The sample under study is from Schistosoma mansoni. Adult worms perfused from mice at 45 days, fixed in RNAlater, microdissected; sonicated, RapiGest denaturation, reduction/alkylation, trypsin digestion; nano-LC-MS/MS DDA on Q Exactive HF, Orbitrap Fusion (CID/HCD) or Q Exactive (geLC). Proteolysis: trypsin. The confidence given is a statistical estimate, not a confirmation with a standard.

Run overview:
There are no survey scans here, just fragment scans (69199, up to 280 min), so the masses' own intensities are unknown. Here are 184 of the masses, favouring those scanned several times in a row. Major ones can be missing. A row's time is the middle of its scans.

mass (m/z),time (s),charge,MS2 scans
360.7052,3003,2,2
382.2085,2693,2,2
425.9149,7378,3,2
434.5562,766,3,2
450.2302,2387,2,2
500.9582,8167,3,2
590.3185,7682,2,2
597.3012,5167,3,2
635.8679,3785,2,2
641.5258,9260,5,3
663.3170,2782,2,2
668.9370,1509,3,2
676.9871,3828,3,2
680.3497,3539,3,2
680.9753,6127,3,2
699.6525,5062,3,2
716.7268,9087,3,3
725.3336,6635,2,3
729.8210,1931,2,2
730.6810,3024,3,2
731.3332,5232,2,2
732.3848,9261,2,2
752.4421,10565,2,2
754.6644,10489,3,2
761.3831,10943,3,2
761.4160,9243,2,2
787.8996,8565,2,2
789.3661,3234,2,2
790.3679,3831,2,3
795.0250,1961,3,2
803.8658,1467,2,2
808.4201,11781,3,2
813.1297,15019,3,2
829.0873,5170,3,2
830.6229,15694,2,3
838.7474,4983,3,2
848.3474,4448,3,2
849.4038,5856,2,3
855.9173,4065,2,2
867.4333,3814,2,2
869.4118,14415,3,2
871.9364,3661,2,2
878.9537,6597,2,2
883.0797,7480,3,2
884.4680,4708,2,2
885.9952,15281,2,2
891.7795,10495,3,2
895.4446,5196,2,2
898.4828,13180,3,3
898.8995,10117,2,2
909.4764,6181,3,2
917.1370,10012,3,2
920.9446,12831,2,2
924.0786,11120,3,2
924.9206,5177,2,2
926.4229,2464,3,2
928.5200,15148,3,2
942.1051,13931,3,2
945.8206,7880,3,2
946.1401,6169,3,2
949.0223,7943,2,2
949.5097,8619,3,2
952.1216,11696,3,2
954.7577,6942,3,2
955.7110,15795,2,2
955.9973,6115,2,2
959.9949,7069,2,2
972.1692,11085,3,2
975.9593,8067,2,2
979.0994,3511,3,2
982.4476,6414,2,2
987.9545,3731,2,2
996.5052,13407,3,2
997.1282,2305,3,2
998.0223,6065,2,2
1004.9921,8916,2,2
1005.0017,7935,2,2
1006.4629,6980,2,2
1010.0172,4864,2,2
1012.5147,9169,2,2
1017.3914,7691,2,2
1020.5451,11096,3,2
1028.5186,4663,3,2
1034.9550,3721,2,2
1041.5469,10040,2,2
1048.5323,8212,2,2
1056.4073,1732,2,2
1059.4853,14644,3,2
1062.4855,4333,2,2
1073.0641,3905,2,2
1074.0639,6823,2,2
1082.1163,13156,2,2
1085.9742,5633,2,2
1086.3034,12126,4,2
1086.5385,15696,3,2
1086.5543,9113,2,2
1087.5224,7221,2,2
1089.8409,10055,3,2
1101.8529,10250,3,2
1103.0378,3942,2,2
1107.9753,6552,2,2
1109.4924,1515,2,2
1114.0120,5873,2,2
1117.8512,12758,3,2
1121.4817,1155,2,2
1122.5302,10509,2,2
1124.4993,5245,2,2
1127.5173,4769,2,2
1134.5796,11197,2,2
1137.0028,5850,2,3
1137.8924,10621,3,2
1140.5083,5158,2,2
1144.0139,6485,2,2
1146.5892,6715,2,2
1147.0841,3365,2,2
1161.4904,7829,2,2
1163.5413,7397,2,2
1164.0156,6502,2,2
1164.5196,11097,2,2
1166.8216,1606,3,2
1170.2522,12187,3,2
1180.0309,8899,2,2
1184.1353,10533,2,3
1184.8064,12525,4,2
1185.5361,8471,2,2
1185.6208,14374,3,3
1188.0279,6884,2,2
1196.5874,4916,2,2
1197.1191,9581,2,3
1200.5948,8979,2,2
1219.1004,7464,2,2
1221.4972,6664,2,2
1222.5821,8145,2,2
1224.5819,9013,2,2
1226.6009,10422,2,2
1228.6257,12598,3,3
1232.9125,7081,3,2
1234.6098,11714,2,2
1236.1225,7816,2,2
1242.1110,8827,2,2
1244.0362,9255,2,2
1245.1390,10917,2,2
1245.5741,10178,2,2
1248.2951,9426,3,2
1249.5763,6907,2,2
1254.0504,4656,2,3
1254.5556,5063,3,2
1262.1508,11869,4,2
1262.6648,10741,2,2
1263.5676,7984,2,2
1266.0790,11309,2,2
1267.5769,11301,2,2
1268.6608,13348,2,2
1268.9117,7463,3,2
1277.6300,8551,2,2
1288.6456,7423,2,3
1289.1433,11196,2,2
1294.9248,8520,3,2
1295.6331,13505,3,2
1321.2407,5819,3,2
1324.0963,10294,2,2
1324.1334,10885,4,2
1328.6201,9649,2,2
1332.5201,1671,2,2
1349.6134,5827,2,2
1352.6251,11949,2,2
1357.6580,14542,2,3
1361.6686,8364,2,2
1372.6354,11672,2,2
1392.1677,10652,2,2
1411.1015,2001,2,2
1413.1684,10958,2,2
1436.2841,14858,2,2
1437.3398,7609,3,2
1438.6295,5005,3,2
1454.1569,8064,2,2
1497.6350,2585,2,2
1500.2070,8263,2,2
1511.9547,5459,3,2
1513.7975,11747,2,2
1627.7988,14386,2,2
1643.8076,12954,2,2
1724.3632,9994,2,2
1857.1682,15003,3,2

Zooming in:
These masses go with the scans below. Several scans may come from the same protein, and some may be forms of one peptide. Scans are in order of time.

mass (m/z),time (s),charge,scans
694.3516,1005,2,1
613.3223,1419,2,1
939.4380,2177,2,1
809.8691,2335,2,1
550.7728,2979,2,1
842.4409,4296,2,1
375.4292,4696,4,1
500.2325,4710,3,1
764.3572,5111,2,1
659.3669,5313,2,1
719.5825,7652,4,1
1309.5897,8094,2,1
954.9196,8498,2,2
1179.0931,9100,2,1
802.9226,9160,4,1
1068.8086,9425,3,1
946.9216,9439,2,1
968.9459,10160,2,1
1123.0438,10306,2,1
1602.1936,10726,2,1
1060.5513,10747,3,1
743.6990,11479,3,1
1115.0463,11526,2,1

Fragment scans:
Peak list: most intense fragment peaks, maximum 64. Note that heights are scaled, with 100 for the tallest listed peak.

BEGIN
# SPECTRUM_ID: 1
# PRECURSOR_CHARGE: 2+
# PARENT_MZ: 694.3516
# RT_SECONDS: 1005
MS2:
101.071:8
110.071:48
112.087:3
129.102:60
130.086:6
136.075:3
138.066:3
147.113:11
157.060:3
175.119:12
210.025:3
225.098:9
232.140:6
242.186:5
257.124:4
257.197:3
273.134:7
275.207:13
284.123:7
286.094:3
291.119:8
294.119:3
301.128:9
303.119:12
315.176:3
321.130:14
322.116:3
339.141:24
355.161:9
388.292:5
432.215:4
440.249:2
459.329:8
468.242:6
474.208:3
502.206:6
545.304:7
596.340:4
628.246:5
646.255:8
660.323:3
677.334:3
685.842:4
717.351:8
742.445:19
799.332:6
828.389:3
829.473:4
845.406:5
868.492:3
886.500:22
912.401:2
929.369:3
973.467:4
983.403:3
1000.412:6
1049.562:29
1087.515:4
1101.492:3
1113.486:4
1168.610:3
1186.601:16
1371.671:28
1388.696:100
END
First choice: NSHYGSPGEALKK
ID confidence: more likely than not, 75%
Ion assignments: y1 at 147.113; y2 at 275.207; y3 at 388.292; y4 at 459.329; y7 at 742.445; y8 at 829.473; y9 at 886.500; y10 at 1049.562; b3 at 339.141; b4 at 502.206; b6 at 646.255; b9 at 929.369; b10 at 1000.412; b11 at 1113.486; y1-H2O at 129.102; y1-NH3 at 130.086; y2-H2O at 257.197; y9-H2O at 868.492; y11-H2O at 1168.610; b3-H2O at 321.130; b3-NH3 at 322.116; b6-H2O at 628.246; a4 at 474.208; precursor-NH3++ at 685.842; SH internal at 225.098; LK internal at 242.186; HY-CO internal at 273.134; PGE internal at 284.123; HY internal at 301.128; PGEA internal at 355.161; PGEAL internal at 468.242; PGEALK internal at 596.340; imm H at 110.071; imm Y at 136.075

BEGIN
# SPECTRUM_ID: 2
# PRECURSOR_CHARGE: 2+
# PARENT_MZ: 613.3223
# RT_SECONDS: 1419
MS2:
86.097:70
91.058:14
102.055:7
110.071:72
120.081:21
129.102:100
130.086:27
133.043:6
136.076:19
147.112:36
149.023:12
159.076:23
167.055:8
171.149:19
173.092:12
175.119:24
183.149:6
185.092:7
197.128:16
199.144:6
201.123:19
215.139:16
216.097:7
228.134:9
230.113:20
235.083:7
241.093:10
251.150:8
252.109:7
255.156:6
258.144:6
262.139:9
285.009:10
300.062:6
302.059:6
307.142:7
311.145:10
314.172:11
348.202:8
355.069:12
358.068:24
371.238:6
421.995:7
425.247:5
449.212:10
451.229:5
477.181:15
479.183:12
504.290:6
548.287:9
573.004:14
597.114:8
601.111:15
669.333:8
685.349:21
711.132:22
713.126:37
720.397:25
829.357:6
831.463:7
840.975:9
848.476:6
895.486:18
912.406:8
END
First choice: TGATPLHVAAC[Carbamidomethyl]K
ID confidence: almost certain, 99%
Source protein: ANK_REP_REGION domain-containing protein (A0A5K4FF85)
Ion assignments: y1 at 147.112; y2 at 307.142; y4 at 449.212; y5 at 548.287; y6 at 685.349; y8 at 895.486; b2 at 159.076; b3 at 230.113; b9 at 848.476; y1-H2O at 129.102; y1-NH3 at 130.086; PLH internal at 348.202; imm L/I at 86.097; imm H at 110.071; imm C(cam) at 133.043

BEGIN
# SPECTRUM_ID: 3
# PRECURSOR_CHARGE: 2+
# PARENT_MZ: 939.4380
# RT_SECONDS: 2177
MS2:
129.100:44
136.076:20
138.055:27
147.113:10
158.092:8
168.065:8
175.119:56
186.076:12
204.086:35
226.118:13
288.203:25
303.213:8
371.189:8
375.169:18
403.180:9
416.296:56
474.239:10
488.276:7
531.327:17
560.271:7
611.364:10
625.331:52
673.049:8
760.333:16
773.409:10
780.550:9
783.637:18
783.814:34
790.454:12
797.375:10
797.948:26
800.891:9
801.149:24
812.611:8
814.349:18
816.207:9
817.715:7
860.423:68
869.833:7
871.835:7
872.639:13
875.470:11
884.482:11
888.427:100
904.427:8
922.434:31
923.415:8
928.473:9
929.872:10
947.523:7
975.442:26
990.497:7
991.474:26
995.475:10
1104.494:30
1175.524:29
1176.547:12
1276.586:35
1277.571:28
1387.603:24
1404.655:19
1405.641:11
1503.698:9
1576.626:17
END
First choice: MKDVQTAEDAQTAANER
ID confidence: almost certain, 98%
Source protein: Sorting nexin (A0A5K4E8I5)
Ion assignments: y1 at 175.119; y5 at 560.271; y8 at 860.423; y9 at 975.442; y10 at 1104.494; y11 at 1175.524; y12 at 1276.586; y13 at 1404.655; y14 at 1503.698; b3 at 375.169; b4 at 474.239; y1-NH3 at 158.092; y13-NH3 at 1387.603

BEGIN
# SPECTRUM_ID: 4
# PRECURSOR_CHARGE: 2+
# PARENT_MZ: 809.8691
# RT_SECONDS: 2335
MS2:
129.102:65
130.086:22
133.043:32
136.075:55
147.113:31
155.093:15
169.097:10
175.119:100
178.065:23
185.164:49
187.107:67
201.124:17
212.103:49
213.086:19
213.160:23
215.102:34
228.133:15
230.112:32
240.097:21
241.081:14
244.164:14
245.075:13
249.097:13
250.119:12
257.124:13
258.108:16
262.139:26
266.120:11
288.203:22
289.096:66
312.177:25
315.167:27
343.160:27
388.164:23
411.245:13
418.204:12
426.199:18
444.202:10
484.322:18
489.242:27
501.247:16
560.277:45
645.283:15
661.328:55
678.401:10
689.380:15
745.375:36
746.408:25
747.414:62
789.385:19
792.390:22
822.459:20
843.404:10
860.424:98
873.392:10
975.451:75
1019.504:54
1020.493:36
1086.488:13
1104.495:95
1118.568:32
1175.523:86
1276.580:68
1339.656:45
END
Against scan 3, this peptide measures about 259.14 Da lighter. The peaks in common include that scan's y1, y5, y8, y9, y10, y11 and y12. Shifted by that mass: scan 3's b4 to 215.102 (b2 here).
First choice: DVQTAEDAQTAANER
ID confidence: almost certain, 99%
Source protein: Sorting nexin (A0A5K4E8I5)
Ion assignments: y1 at 175.119; y3 at 418.204; y4 at 489.242; y5 at 560.277; y6 at 661.328; y7 at 789.385; y8 at 860.424; y9 at 975.451; y10 at 1104.495; y11 at 1175.523; y12 at 1276.580; b2 at 215.102; b3 at 343.160; b4 at 444.202; y8-NH3 at 843.404; y10-H2O at 1086.488; b4-H2O at 426.199; a2 at 187.107; a3 at 315.167; QT-H2O internal at 212.103; VQ internal at 228.133; QT internal at 230.112; ED internal at 245.075; AAN internal at 257.124
Apparently also in the isolation window: VIC[Carbamidomethyl]QVSAGDKADIDK/2 at m/z 809.91, with y1 at 147.113; b2 at 213.160; y2 at 262.139; b4 at 501.247; y6 at 689.380; y10 at 1019.504; y11 at 1118.568

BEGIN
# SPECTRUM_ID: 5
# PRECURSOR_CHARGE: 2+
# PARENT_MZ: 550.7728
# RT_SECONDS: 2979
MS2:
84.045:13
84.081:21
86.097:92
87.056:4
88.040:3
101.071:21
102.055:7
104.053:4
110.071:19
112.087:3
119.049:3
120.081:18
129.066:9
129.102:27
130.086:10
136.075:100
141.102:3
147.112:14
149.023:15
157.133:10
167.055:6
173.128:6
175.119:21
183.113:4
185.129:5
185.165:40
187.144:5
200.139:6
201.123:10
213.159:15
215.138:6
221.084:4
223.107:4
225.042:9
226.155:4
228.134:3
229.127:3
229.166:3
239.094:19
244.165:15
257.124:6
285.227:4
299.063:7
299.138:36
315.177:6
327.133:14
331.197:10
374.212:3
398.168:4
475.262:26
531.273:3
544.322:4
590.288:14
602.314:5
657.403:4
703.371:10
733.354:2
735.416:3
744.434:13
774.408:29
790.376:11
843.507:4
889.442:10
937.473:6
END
First choice: YYAIDTGAAR
ID confidence: almost certain, 99%
Source protein: Sorting nexin (A0A5K4E8I5)
Ion assignments: y1 at 175.119; y4 at 374.212; y5 at 475.262; y6 at 590.288; y7 at 703.371; y8 at 774.408; y9 at 937.473; b2 at 327.133; b3 at 398.168; y2-NH3 at 229.127; a2 at 299.138; GA-CO internal at 101.071; GA internal at 129.066; AI-CO internal at 157.133; AI internal at 185.129; imm L/I at 86.097; imm D at 88.040; imm R-NH3 at 112.087; imm Y at 136.075
Apparently also in the isolation window: VIVGMAAESPK/2 at m/z 551.30, with y1 at 147.112; b2 at 213.159; y2 at 244.165; y3 at 331.197; y5 at 531.273; y6 at 602.314; y7 at 733.354; y8 at 790.376; y9 at 889.442

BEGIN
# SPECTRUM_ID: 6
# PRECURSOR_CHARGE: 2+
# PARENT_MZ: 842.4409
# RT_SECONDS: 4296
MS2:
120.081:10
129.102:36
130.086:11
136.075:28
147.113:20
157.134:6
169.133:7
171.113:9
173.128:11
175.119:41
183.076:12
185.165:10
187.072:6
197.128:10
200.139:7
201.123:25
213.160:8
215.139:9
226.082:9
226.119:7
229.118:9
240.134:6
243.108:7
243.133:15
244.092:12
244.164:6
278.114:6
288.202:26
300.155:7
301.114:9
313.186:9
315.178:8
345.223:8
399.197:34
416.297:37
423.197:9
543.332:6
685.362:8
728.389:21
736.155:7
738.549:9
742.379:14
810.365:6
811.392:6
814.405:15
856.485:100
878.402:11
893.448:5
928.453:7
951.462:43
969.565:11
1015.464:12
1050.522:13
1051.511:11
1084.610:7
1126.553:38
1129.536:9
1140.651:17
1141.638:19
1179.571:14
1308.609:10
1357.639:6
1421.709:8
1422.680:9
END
First choice: LGENEGNLPVEDLRK at M+1
ID confidence: almost certain, 98%
Source protein: Sorting nexin (A0A5K4E8I5)
Ion assignments: y1 at 147.113; y3 at 416.297; y7 at 856.485; y8 at 969.565; b2 at 171.113; b3 at 300.155; y1-H2O at 129.102; y1-NH3 at 130.086; b8-NH3 at 810.365; GEN internal at 301.114

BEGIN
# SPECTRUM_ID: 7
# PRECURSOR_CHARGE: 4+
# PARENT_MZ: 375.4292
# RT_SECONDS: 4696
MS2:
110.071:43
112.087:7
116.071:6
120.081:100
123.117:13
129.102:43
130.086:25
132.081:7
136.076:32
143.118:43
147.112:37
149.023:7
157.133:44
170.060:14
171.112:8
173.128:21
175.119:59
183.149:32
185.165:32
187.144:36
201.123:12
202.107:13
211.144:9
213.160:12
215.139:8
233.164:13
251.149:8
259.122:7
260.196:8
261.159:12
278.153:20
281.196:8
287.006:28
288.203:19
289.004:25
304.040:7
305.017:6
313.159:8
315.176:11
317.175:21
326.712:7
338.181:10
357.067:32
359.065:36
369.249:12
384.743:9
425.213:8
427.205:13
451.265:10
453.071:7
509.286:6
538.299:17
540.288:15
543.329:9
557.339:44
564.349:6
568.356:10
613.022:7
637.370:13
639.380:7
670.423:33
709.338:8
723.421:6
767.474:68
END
First choice: MHEEFVWLHDR
ID confidence: highly likely, 90%
Source protein: Sorting nexin (A0A5K4E8I5)
Ion assignments: y1 at 175.119; y3 at 427.205; y4 at 540.288; y5-NH3 at 709.338; imm H at 110.071; imm R-NH3 at 112.087; imm F at 120.081

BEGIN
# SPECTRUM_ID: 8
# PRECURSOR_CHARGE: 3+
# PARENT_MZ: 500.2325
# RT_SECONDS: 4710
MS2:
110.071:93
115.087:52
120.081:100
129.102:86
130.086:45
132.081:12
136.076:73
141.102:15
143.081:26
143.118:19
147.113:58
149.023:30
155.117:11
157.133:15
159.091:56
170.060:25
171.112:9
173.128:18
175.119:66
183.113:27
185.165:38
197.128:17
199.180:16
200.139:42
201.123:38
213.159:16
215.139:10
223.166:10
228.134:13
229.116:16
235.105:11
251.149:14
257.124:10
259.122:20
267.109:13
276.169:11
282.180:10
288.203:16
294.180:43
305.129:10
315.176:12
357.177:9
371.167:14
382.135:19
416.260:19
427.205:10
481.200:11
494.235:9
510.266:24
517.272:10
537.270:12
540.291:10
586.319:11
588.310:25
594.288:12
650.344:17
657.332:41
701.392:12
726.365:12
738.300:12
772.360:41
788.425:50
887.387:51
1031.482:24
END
Same neutral mass as scan 7, in a different charge state and at about the same time. Recurring here: that scan's y1, y3 and y4.
First choice: MHEEFVWLHDR
ID confidence: highly likely, 90%
Source protein: Sorting nexin (A0A5K4E8I5)
Ion assignments: y1 at 175.119; y3 at 427.205; y4 at 540.291; y5 at 726.365; precursor-H2O+++ at 494.235; imm H at 110.071; imm F at 120.081; imm W at 159.091

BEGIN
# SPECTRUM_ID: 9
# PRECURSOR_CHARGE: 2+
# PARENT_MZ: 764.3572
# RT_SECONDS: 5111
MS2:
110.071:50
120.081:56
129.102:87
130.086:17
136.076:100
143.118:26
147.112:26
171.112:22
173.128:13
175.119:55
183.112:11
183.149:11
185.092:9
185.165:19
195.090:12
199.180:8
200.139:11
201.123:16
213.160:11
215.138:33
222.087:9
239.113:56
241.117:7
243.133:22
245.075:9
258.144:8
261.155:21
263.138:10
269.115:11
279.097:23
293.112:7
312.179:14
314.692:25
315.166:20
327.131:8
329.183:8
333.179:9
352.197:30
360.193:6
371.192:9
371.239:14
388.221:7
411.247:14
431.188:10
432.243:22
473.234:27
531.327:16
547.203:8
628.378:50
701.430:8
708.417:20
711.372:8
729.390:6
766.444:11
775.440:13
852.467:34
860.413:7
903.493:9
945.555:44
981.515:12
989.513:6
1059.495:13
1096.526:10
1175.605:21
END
First choice: HEYDESGPSIVHR at M+2
ID confidence: almost certain, 99%
Source protein: a variant or close relative of Actin-2 (P53471)
Ion assignments: y1 at 175.119; y2 at 312.179; y3 at 411.247; y6 at 708.417; y8 at 852.467; y9 at 981.515; y10 at 1096.526; a2 at 239.113; imm H at 110.071; imm Y at 136.076

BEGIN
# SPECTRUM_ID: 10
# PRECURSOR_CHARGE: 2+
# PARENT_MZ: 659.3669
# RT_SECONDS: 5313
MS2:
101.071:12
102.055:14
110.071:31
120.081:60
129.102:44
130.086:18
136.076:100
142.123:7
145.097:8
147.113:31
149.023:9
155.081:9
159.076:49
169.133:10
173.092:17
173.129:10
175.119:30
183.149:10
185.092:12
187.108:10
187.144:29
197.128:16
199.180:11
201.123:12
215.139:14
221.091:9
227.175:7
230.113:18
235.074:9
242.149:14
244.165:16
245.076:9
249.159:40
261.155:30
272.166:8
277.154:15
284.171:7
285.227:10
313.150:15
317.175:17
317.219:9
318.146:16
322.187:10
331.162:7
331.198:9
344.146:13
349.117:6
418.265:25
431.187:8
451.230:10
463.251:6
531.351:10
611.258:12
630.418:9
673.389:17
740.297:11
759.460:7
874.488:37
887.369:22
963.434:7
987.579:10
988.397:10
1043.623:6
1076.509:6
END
First choice: TGIVSIISASQNK
ID confidence: highly likely, 90%
Source protein: ANK_REP_REGION domain-containing protein (A0A5K4FF85)
Ion assignments: y1 at 147.113; y2 at 261.155; b2 at 159.076; b3 at 272.166; y1-H2O at 129.102; y1-NH3 at 130.086; a3 at 244.165; imm Q at 101.071

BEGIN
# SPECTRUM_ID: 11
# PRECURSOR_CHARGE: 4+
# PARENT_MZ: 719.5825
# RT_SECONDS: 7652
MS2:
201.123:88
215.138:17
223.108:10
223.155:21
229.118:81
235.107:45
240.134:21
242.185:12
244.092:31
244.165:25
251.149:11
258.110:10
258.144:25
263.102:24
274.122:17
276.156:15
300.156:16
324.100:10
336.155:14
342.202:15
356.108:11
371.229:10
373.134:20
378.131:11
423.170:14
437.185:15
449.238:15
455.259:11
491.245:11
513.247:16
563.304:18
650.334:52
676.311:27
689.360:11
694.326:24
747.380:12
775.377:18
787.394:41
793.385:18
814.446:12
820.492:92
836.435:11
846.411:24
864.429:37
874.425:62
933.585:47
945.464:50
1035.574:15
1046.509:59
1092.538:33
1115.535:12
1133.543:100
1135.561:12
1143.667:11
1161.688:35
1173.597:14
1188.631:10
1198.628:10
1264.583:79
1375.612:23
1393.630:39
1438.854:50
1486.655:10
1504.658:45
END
First choice: EKLC[Carbamidomethyl]YVALDFDQEMSTASHSSSLEK
ID confidence: almost certain, 99%
Source protein: a variant or close relative of Actin-2 (P53471)
Ion assignments: y2 at 276.156; y5 at 563.304; y6 at 650.334; y7 at 787.394; y8 at 874.425; y9 at 945.464; y10 at 1046.509; y11 at 1133.543; y12 at 1264.583; y13 at 1393.630; b2 at 258.144; b3 at 371.229; b5 at 694.326; b6 at 793.385; b7 at 864.429; b9 at 1092.538; y11-H2O at 1115.535; y13-H2O at 1375.612; y14-NH3 at 1504.658; b2-H2O at 240.134; b4-H2O at 513.247; b5-H2O at 676.311; b6-H2O at 775.377; b7-H2O at 846.411; a7 at 836.435; SL internal at 201.123; LD internal at 229.118; DF-CO internal at 235.107; KL internal at 242.185; DQ internal at 244.092; QE internal at 258.110; DF internal at 263.102; LC[Carbamidomethyl] internal at 274.122; ALD internal at 300.156; C[Carbamidomethyl]Y internal at 324.100; DQE internal at 373.134; DFD internal at 378.131; C[Carbamidomethyl]YV internal at 423.170; LC[Carbamidomethyl]Y internal at 437.185

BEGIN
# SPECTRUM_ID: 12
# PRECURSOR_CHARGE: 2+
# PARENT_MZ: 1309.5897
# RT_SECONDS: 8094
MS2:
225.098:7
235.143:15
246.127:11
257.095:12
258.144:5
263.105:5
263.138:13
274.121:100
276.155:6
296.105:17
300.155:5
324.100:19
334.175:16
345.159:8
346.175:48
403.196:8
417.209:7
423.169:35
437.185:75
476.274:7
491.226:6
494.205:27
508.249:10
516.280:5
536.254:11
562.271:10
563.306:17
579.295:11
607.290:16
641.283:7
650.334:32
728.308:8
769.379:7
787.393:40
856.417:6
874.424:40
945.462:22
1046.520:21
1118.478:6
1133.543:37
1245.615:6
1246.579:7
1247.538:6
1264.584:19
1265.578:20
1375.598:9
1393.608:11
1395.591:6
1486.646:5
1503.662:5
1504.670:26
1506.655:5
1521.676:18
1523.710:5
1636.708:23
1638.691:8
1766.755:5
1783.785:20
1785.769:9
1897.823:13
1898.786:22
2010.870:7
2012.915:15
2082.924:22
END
Compared with scan 11, the neutral mass is about 257.14 Da lighter. Shared peaks include that scan's y2, y5, y6, y7, y8, y9, y11 and y12. Moved by the same mass: scan 11's b5 to 437.185 (b3 here), b6 to 536.254 (b4 here), b7 to 607.290 (b5 here).
First choice: LC[Carbamidomethyl]YVALDFDQEMSTASHSSSLEK
ID confidence: almost certain, 99%
Source protein: a variant or close relative of Actin-2 (P53471)
Ion assignments: y2 at 276.155; y4 at 476.274; y5 at 563.306; y6 at 650.334; y7 at 787.393; y8 at 874.424; y9 at 945.462; y11 at 1133.543; y12 at 1264.584; y14 at 1521.676; y15 at 1636.708; y16 at 1783.785; y19 at 2082.924; b2 at 274.121; b3 at 437.185; b4 at 536.254; b5 at 607.290; y2-H2O at 258.144; y7-H2O at 769.379; y8-H2O at 856.417; y12-H2O at 1246.579; y14-H2O at 1503.662; y16-NH3 at 1766.755; a2 at 246.127; a5 at 579.295; SH internal at 225.098; YV-CO internal at 235.143; YV internal at 263.138; C[Carbamidomethyl]Y-CO internal at 296.105; ALD internal at 300.155; C[Carbamidomethyl]Y internal at 324.100; YVA internal at 334.175; C[Carbamidomethyl]YV internal at 423.169; C[Carbamidomethyl]YVA internal at 494.205; y12 isotope at 1265.578

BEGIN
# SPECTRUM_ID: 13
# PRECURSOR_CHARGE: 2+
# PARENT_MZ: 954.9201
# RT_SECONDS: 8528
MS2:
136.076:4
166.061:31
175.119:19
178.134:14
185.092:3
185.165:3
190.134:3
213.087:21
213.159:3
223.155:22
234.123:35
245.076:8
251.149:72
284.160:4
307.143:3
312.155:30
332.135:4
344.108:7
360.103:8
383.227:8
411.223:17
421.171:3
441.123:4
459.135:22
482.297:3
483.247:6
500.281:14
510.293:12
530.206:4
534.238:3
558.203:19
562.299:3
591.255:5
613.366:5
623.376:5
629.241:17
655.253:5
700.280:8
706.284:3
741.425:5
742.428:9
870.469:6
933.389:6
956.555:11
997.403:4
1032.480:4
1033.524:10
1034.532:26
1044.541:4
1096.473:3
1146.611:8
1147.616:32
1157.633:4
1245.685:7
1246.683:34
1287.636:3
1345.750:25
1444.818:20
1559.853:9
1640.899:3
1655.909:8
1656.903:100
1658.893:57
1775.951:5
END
First choice: [Acetyl]-GDEDVAALVIDNGSGM[Oxidation]C[Carbamidomethyl]K
ID confidence: highly likely, 90%
Source protein: a variant or close relative of Actin-2 (P53471)
Ion assignments: y2 at 307.143; y6 at 655.253; y9 at 997.403; y10 at 1096.473; b3 at 344.108; b4 at 459.135; b5 at 558.203; b6 at 629.241; b7 at 700.280; y6-CH4SO at 591.255; y10-CH4SO at 1032.480; y13-CH4SO at 1287.636; b4-H2O at 441.123; a5 at 530.206
Apparently also in the isolation window: LHPDVVVIYEQLPLDR/2 at m/z 953.53, with y1 at 175.119; b2 at 251.149; y4 at 500.281; b5 at 562.299; y5 at 613.366; y6 at 741.425; y7 at 870.469; y8 at 1033.524; y9 at 1146.611; y10 at 1245.685

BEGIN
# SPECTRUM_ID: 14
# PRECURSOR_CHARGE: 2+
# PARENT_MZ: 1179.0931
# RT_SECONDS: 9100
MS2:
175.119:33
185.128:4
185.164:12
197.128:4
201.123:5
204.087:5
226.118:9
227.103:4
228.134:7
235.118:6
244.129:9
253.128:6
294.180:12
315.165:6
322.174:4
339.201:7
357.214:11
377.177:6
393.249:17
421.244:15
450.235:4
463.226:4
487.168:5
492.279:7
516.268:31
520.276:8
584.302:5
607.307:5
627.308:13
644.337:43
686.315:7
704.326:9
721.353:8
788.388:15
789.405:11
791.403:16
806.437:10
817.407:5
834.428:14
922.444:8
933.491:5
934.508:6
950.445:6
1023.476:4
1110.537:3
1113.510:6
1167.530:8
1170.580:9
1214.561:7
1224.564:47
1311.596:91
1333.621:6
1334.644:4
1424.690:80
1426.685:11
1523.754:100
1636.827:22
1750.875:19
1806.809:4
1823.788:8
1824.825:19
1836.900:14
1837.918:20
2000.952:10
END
First choice: KDLYSNIVLSGGSTMFPGISDR
ID confidence: almost certain, 99%
Source protein: a variant or close relative of Actin-2 (P53471)
Ion assignments: y1 at 175.119; y3 at 377.177; y6 at 644.337; y7 at 791.403; y8 at 922.444; y9 at 1023.476; y10 at 1110.537; y11 at 1167.530; y12 at 1224.564; y13 at 1311.596; y14 at 1424.690; y15 at 1523.754; y16 at 1636.827; y17 at 1750.875; y18 at 1837.918; y19 at 2000.952; b2 at 244.129; b3 at 357.214; b4 at 520.276; b5 at 607.307; b6 at 721.353; b7 at 834.428; b8 at 933.491; y6-NH3 at 627.308; b2-H2O at 226.118; b2-NH3 at 227.103; b3-H2O at 339.201; b6-NH3 at 704.326; b7-NH3 at 817.407; a4 at 492.279; a7 at 806.437; precursor-NH3++ at 1170.580; LS internal at 201.123; NI internal at 228.134; SNI internal at 315.165

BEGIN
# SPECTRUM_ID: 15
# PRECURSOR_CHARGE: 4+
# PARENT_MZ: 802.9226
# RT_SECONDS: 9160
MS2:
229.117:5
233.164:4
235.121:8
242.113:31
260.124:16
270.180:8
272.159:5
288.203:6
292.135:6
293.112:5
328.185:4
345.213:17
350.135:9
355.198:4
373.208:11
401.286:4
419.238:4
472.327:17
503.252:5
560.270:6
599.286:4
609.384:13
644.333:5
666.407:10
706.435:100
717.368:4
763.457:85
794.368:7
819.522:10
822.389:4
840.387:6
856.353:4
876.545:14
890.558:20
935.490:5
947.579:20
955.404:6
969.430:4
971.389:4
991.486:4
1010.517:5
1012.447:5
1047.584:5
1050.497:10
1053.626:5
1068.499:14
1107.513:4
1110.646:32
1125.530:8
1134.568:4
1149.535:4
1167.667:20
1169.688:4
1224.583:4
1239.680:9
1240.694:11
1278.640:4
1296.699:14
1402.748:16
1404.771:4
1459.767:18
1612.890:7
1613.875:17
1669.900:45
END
First choice: TTGIVLDSGDGVSHTVPIYEGYALPH[Carbamidomethyl]AILR
ID confidence: less likely, 35%
Source protein: a variant or close relative of Actin-2 (P53471), if the peptide is right
Ion assignments: y2 at 288.203; y3 at 401.286; y4 at 472.327; y5 at 666.407; y6 at 763.457; y7 at 876.545; y8 at 947.579; y9 at 1110.646; y10 at 1167.667; y11 at 1296.699; y12 at 1459.767; y14 at 1669.900; b3 at 260.124; b4 at 373.208; b3-H2O at 242.113; b4-H2O at 355.198; a4 at 345.213; LD internal at 229.117; GIV internal at 270.180; TGI internal at 272.159; YE internal at 293.112; VLD internal at 328.185; YEG internal at 350.135; PIYE internal at 503.252; PIYEG internal at 560.270

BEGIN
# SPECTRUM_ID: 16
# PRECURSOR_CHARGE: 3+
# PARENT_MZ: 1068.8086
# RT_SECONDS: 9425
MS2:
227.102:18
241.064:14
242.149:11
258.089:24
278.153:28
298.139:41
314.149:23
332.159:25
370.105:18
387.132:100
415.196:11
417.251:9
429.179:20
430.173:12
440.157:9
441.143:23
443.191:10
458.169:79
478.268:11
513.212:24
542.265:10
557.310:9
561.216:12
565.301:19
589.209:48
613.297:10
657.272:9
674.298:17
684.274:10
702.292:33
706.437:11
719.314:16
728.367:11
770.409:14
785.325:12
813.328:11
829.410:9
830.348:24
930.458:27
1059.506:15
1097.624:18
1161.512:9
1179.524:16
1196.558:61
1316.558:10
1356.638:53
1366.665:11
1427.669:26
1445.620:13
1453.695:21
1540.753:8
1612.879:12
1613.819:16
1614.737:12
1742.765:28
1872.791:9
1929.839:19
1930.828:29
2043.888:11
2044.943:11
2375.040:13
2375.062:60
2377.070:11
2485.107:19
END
First choice: C[Carbamidomethyl]PEAMLQPSFLGMEC[Carbamidomethyl]SGIHETTYSSIMK
ID confidence: almost certain, 99%
Source protein: a variant or close relative of Actin-2 (P53471)
Ion assignments: y2 at 278.153; y4 at 478.268; y5 at 565.301; y6 at 728.367; y7 at 829.410; y8 at 930.458; y9 at 1059.506; y10 at 1196.558; y12 at 1366.665; y13 at 1453.695; y15 at 1742.765; y17 at 1930.828; y21 at 2375.062; b2 at 258.089; b3 at 387.132; b4 at 458.169; b5 at 589.209; b6 at 702.292; b7 at 830.348; b10 at 1161.512; y10-NH3 at 1179.524; y22-H2O at 2485.107; b4-H2O at 440.157; b7-NH3 at 813.328; b13-NH3 at 1445.620; a4 at 430.173; a5 at 561.216; a6 at 674.298; PE internal at 227.102; LQ internal at 242.149; PEA internal at 298.139; PSF-H2O internal at 314.149; PSF internal at 332.159; PEAM internal at 429.179; PEAML internal at 542.265

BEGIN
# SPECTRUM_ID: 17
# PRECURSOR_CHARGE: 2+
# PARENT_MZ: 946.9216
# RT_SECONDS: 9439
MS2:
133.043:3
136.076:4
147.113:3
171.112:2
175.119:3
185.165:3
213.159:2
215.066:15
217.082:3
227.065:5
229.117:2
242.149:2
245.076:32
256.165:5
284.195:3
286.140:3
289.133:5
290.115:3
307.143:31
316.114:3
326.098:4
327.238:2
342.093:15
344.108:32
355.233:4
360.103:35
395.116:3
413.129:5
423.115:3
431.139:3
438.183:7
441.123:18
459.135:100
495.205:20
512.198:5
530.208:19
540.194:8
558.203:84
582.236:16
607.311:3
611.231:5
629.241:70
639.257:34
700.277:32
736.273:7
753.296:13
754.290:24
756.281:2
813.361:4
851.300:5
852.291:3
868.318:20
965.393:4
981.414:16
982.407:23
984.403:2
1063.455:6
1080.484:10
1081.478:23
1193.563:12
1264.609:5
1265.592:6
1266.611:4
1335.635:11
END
Against scan 13, this peptide measures about 16.00 Da lighter. The peaks in common include scan 13's b3, b4, b5, b6, b7 and y2. Moved by the same mass: scan 13's y6 to 639.257, y9 to 981.414, y10 to 1080.484.
First choice: [Acetyl]-GDEDVAALVIDNGSGMC[Carbamidomethyl]K
ID confidence: almost certain, 99%
Source protein: a variant or close relative of Actin-2 (P53471)
Ion assignments: y1 at 147.113; y2 at 307.143; y3 at 438.183; y4 at 495.205; y5 at 582.236; y6 at 639.257; y7 at 753.296; y9 at 981.414; y10 at 1080.484; y11 at 1193.563; y12 at 1264.609; y13 at 1335.635; b2 at 215.066; b3 at 344.108; b4 at 459.135; b5 at 558.203; b6 at 629.241; b7 at 700.277; b8 at 813.361; y2-H2O at 289.133; y2-NH3 at 290.115; y7-NH3 at 736.273; y8-NH3 at 851.300; y10-NH3 at 1063.455; b3-H2O at 326.098; b4-H2O at 441.123; b5-H2O at 540.194; b6-H2O at 611.231; a3 at 316.114; a4 at 431.139; a5 at 530.208; VA internal at 171.112; LV-CO internal at 185.165; LV internal at 213.159; DE-CO internal at 217.082; DE-H2O internal at 227.065; ID internal at 229.117; VAA internal at 242.149; DE internal at 245.076; AAL internal at 256.165; ALV internal at 284.195; DVA internal at 286.140; DED-H2O internal at 342.093; VAAL internal at 355.233; DED internal at 360.103; imm C(cam) at 133.043

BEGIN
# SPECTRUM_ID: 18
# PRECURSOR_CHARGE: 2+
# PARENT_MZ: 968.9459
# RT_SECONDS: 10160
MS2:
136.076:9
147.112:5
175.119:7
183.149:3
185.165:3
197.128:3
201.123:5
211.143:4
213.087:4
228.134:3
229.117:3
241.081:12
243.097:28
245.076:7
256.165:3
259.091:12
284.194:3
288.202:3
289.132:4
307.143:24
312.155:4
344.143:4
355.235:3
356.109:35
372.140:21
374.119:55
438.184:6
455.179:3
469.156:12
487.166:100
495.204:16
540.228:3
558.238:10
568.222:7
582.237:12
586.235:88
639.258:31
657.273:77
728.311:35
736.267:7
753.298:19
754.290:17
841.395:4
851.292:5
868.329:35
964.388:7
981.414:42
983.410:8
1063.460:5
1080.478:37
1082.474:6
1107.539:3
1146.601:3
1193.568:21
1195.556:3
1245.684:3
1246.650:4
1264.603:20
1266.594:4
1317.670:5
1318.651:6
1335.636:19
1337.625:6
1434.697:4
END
First choice: AE[Methyl]EEISALVIDNGSGMC[Carbamidomethyl]K
ID confidence: about even, 45%
Close rivals: AEE[Methyl]EISALVIDNGSGMC[Carbamidomethyl]K [about even, 45%]
The site of the modification is ambiguous.
Source protein: a variant or close relative of Actin-2 (P53471)
Ion assignments (top candidate): y1 at 147.112; y2 at 307.143; y3 at 438.184; y4 at 495.204; y5 at 582.237; y6 at 639.258; y7 at 753.298; y8 at 868.329; y9 at 981.414; y10 at 1080.478; y11 at 1193.568; y12 at 1264.603; b3 at 344.143; y2-H2O at 289.132; y7-NH3 at 736.267; y8-NH3 at 851.292; y9-NH3 at 964.388; y10-NH3 at 1063.460; b4-H2O at 455.179; ALV internal at 284.194

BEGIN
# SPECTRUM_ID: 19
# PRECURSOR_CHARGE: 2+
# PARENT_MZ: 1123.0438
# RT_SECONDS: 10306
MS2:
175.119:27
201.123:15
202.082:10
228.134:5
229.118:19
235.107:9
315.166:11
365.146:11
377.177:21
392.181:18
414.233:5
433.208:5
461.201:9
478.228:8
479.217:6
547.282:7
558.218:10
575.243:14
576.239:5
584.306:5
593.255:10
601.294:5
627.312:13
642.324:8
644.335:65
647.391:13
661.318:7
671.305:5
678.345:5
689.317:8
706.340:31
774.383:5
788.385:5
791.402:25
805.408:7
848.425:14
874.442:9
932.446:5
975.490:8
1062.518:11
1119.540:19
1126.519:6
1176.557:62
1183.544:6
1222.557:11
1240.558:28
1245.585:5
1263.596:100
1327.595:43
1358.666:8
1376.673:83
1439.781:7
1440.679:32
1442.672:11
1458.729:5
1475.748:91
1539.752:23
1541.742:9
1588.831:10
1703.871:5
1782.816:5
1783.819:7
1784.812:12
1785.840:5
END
Compared with scan 14, this peptide measures about 112.10 Da lighter. The peaks in common include scan 14's y1, y3, y6 and y7.
First choice: DLYSNIVLSGGSTM[Oxidation]FPGISDR
ID confidence: almost certain, 99%
Source protein: a variant or close relative of Actin-2 (P53471)
Ion assignments: y1 at 175.119; y3 at 377.177; y5 at 547.282; y6 at 644.335; y7 at 791.402; y10 at 1126.519; y11 at 1183.544; y12 at 1240.558; y13 at 1327.595; y14 at 1440.679; y15 at 1539.752; b2 at 229.118; b3 at 392.181; b4 at 479.217; b5 at 593.255; b6 at 706.340; b7 at 805.408; y6-NH3 at 627.312; y7-NH3 at 774.383; y8-CH4SO at 874.442; y9-CH4SO at 975.490; y10-CH4SO at 1062.518; y11-CH4SO at 1119.540; y12-CH4SO at 1176.557; y12-H2O at 1222.557; y13-CH4SO at 1263.596; y14-CH4SO at 1376.673; y15-CH4SO at 1475.748; y16-CH4SO at 1588.831; b4-H2O at 461.201; b5-H2O at 575.243; b6-NH3 at 689.317; b7-NH3 at 788.385; a2 at 201.123; a6 at 678.345; SN internal at 202.082; NI internal at 228.134; SNI internal at 315.166; YSN internal at 365.146; SNIV internal at 414.233; LYSN internal at 478.228

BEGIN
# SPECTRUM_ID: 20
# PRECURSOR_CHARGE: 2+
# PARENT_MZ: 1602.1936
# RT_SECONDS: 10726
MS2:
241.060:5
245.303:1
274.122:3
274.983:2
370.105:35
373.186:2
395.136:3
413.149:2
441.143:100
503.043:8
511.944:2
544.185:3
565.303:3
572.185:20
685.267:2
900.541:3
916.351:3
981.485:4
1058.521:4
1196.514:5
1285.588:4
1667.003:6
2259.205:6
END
First choice: C[Pyro-carbamidomethyl]PEAMLQPSFLGM[Oxidation]EC[Carbamidomethyl]SGIHETTYSSIMK
ID confidence: less likely, 30%
Close rivals: C[Pyro-carbamidomethyl]PEAMLQP[Oxidation]SFLGMEC[Carbamidomethyl]SGIHETTYSSIMK [less likely, 10%]
The site of the modification is ambiguous.
Source protein: a variant or close relative of Actin-2 (P53471), if the peptide is right
Ion assignments (top candidate): y5 at 565.303; b2 at 241.060; b3 at 370.105; b4 at 441.143; b5 at 572.185; b6 at 685.267; a4 at 413.149; a5 at 544.185

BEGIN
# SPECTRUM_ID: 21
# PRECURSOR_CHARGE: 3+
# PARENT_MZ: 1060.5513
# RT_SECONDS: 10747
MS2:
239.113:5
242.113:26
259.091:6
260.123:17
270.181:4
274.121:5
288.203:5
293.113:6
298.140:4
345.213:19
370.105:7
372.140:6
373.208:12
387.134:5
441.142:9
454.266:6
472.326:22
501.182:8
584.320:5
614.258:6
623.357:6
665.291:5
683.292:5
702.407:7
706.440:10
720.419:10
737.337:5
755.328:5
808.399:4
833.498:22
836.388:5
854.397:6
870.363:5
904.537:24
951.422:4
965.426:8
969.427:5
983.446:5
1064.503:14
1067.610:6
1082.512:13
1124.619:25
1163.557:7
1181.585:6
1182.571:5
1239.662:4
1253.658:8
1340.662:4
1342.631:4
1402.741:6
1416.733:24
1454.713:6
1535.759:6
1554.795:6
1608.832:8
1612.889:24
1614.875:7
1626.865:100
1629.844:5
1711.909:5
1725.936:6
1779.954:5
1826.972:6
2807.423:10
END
First choice: TTGIVLDS[Formyl]GDGVSHTVPIYEGYALPHAILR
ID confidence: less likely, 15%
Close rivals: TTGIVLDSGDGVS[Formyl]HTVPIYEGYALPHAILR [less likely, 15%]
The site of the modification is ambiguous.
Source protein: a variant or close relative of Actin-2 (P53471), if the peptide is right
Ion assignments (top candidate): y2 at 288.203; y4 at 472.326; y6 at 706.440; y11 at 1239.662; y12 at 1402.741; y14 at 1612.889; y26 at 2807.423; b3 at 260.123; b4 at 373.208; y6-NH3++ at 345.213; b3-H2O at 242.113; b5-H2O at 454.266; GIV internal at 270.181

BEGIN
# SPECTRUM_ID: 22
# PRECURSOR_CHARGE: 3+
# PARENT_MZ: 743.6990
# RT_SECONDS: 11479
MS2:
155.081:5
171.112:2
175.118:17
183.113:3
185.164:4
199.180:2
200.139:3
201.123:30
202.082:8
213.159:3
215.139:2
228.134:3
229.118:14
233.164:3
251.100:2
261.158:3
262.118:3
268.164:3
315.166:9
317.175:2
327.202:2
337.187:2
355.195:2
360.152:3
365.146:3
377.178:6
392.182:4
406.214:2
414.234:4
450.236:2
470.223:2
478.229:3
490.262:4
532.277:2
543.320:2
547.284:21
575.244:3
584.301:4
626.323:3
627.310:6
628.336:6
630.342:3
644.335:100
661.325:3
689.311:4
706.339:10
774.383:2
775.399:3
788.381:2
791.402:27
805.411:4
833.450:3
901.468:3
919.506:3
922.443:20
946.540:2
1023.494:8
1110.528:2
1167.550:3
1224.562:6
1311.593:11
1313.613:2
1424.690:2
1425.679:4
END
Against scan 19, the neutral mass is about 16.00 Da lighter. Recurring here: scan 19's b3, b6, b7, y1, y3, y5, y6 and y7. Shifted by that mass: that scan's y10 to 1110.528, y11 to 1167.550, y12 to 1224.562, y13 to 1311.593, y14 to 1424.690.
First choice: DLYSNIVLSGGSTMFPGISDR
ID confidence: almost certain, 99%
Source protein: a variant or close relative of Actin-2 (P53471)
Ion assignments: y1 at 175.118; y3 at 377.178; y4 at 490.262; y5 at 547.284; y6 at 644.335; y7 at 791.402; y8 at 922.443; y9 at 1023.494; y10 at 1110.528; y11 at 1167.550; y12 at 1224.562; y13 at 1311.593; y14 at 1424.690; b2 at 229.118; b3 at 392.182; b6 at 706.339; b7 at 805.411; y3-NH3 at 360.152; y6-H2O at 626.323; y6-NH3 at 627.310; y7-NH3 at 774.383; b5-H2O at 575.244; b6-NH3 at 689.311; b7-NH3 at 788.381; b8-NH3 at 901.468; a2 at 201.123; PG internal at 155.081; GI internal at 171.112; IV-CO internal at 185.164; NI-CO internal at 200.139; SN internal at 202.082; IV internal at 213.159; NI internal at 228.134; YS internal at 251.100; PGI internal at 268.164; SNI internal at 315.166; NIV internal at 327.202; PGIS internal at 355.195; YSN internal at 365.146; SNIV internal at 414.234; PGISD internal at 470.223; LYSN internal at 478.229

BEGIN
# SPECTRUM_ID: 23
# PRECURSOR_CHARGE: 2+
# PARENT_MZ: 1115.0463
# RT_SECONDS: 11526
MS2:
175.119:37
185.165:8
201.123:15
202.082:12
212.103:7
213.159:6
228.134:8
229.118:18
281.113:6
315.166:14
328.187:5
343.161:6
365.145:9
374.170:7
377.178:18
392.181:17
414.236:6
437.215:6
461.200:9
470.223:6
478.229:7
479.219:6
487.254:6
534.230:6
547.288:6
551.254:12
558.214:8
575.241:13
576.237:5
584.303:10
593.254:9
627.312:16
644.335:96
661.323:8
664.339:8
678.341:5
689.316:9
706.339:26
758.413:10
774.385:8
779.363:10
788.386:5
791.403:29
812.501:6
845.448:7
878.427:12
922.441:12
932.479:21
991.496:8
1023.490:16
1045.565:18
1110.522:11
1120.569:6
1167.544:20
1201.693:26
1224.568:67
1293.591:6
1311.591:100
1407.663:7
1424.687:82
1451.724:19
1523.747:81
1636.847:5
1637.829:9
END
Same neutral mass as scan 22, in a different charge state. Recurring here: scan 22's y7, y8, y9, y10, y11, y12, y13 and y14.
First choice: DLYSNIVLSGGSTMFPGISDR
ID confidence: almost certain, 99%
Source protein: a variant or close relative of Actin-2 (P53471)
Ion assignments: y1 at 175.119; y3 at 377.178; y5 at 547.288; y6 at 644.335; y7 at 791.403; y8 at 922.441; y9 at 1023.490; y10 at 1110.522; y11 at 1167.544; y12 at 1224.568; y13 at 1311.591; y14 at 1424.687; y15 at 1523.747; y16 at 1636.847; b2 at 229.118; b3 at 392.181; b5 at 593.254; b6 at 706.339; y6-NH3 at 627.312; y13-H2O at 1293.591; y14-NH3 at 1407.663; b3-H2O at 374.170; b4-H2O at 461.200; b5-H2O at 575.241; b6-NH3 at 689.316; b7-NH3 at 788.386; a2 at 201.123; a6 at 678.341; IV-CO internal at 185.165; SN internal at 202.082; IV internal at 213.159; NI internal at 228.134; SNI internal at 315.166; YSN internal at 365.145; SNIV internal at 414.236; PGISD internal at 470.223; LYSN internal at 478.229

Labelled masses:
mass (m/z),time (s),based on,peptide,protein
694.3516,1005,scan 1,NSHYGSPGEALKK (uncertain),-
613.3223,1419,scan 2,TGATPLHVAAC[Carbamidomethyl]K,ANK_REP_REGION domain-containing protein (A0A5K4FF85)
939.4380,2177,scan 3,MKDVQTAEDAQTAANER,Sorting nexin (A0A5K4E8I5)
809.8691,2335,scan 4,DVQTAEDAQTAANER,Sorting nexin (A0A5K4E8I5)
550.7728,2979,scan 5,YYAIDTGAAR,Sorting nexin (A0A5K4E8I5)
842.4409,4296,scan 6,LGENEGNLPVEDLRK at M+1,Sorting nexin (A0A5K4E8I5)
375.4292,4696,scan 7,MHEEFVWLHDR,Sorting nexin (A0A5K4E8I5)
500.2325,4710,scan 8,MHEEFVWLHDR,Sorting nexin (A0A5K4E8I5)
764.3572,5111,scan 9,HEYDESGPSIVHR at M+2,a variant or close relative of Actin-2 (P53471)
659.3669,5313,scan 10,TGIVSIISASQNK,ANK_REP_REGION domain-containing protein (A0A5K4FF85)
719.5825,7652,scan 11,EKLC[Carbamidomethyl]YVALDFDQEMSTASHSSSLEK,a variant or close relative of Actin-2 (P53471)
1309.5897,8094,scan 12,LC[Carbamidomethyl]YVALDFDQEMSTASHSSSLEK,a variant or close relative of Actin-2 (P53471)
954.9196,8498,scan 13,[Acetyl]-GDEDVAALVIDNGSGM[Oxidation]C[Carbamidomethyl]K,a variant or close relative of Actin-2 (P53471)
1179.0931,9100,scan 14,KDLYSNIVLSGGSTMFPGISDR,a variant or close relative of Actin-2 (P53471)
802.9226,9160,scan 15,TTGIVLDSGDGVSHTVPIYEGYALPH[Carbamidomethyl]AILR (only a guess),"a variant or close relative of Actin-2 (P53471), if the peptide is right"
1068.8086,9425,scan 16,C[Carbamidomethyl]PEAMLQPSFLGMEC[Carbamidomethyl]SGIHETTYSSIMK,a variant or close relative of Actin-2 (P53471)
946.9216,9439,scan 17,[Acetyl]-GDEDVAALVIDNGSGMC[Carbamidomethyl]K,a variant or close relative of Actin-2 (P53471)
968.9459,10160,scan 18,AE[Methyl]EEISALVIDNGSGMC[Carbamidomethyl]K (site uncertain),a variant or close relative of Actin-2 (P53471)
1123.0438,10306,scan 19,DLYSNIVLSGGSTM[Oxidation]FPGISDR,a variant or close relative of Actin-2 (P53471)
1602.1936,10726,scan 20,C[Pyro-carbamidomethyl]PEAMLQPSFLGM[Oxidation]EC[Carbamidomethyl]SGIHETTYSSIMK (only a guess),"a variant or close relative of Actin-2 (P53471), if the peptide is right"
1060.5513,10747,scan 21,TTGIVLDS[Formyl]GDGVSHTVPIYEGYALPHAILR (only a guess),"a variant or close relative of Actin-2 (P53471), if the peptide is right"
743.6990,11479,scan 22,DLYSNIVLSGGSTMFPGISDR,a variant or close relative of Actin-2 (P53471)
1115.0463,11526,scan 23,DLYSNIVLSGGSTMFPGISDR,a variant or close relative of Actin-2 (P53471)

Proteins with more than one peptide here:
- Scans 2 and 10: 2 peptides of ANK_REP_REGION domain-containing protein (A0A5K4FF85). These scans cover residues 169-180 and 554-566 of its 1164 residues.
- Scans 3, 4, 5, 6, 7 and 8: 5 peptides of Sorting nexin (A0A5K4E8I5). These scans cover residues 82-92, 123-137, 314-323 and 350-366 of its 425 residues.
- Scans 9, 11, 12, 13, 14, 16, 17, 18, 19, 22 and 23: 8 peptides of Actin-2 (P53471) or of its close relatives. Scans 15, 20 and 21 may belong here too.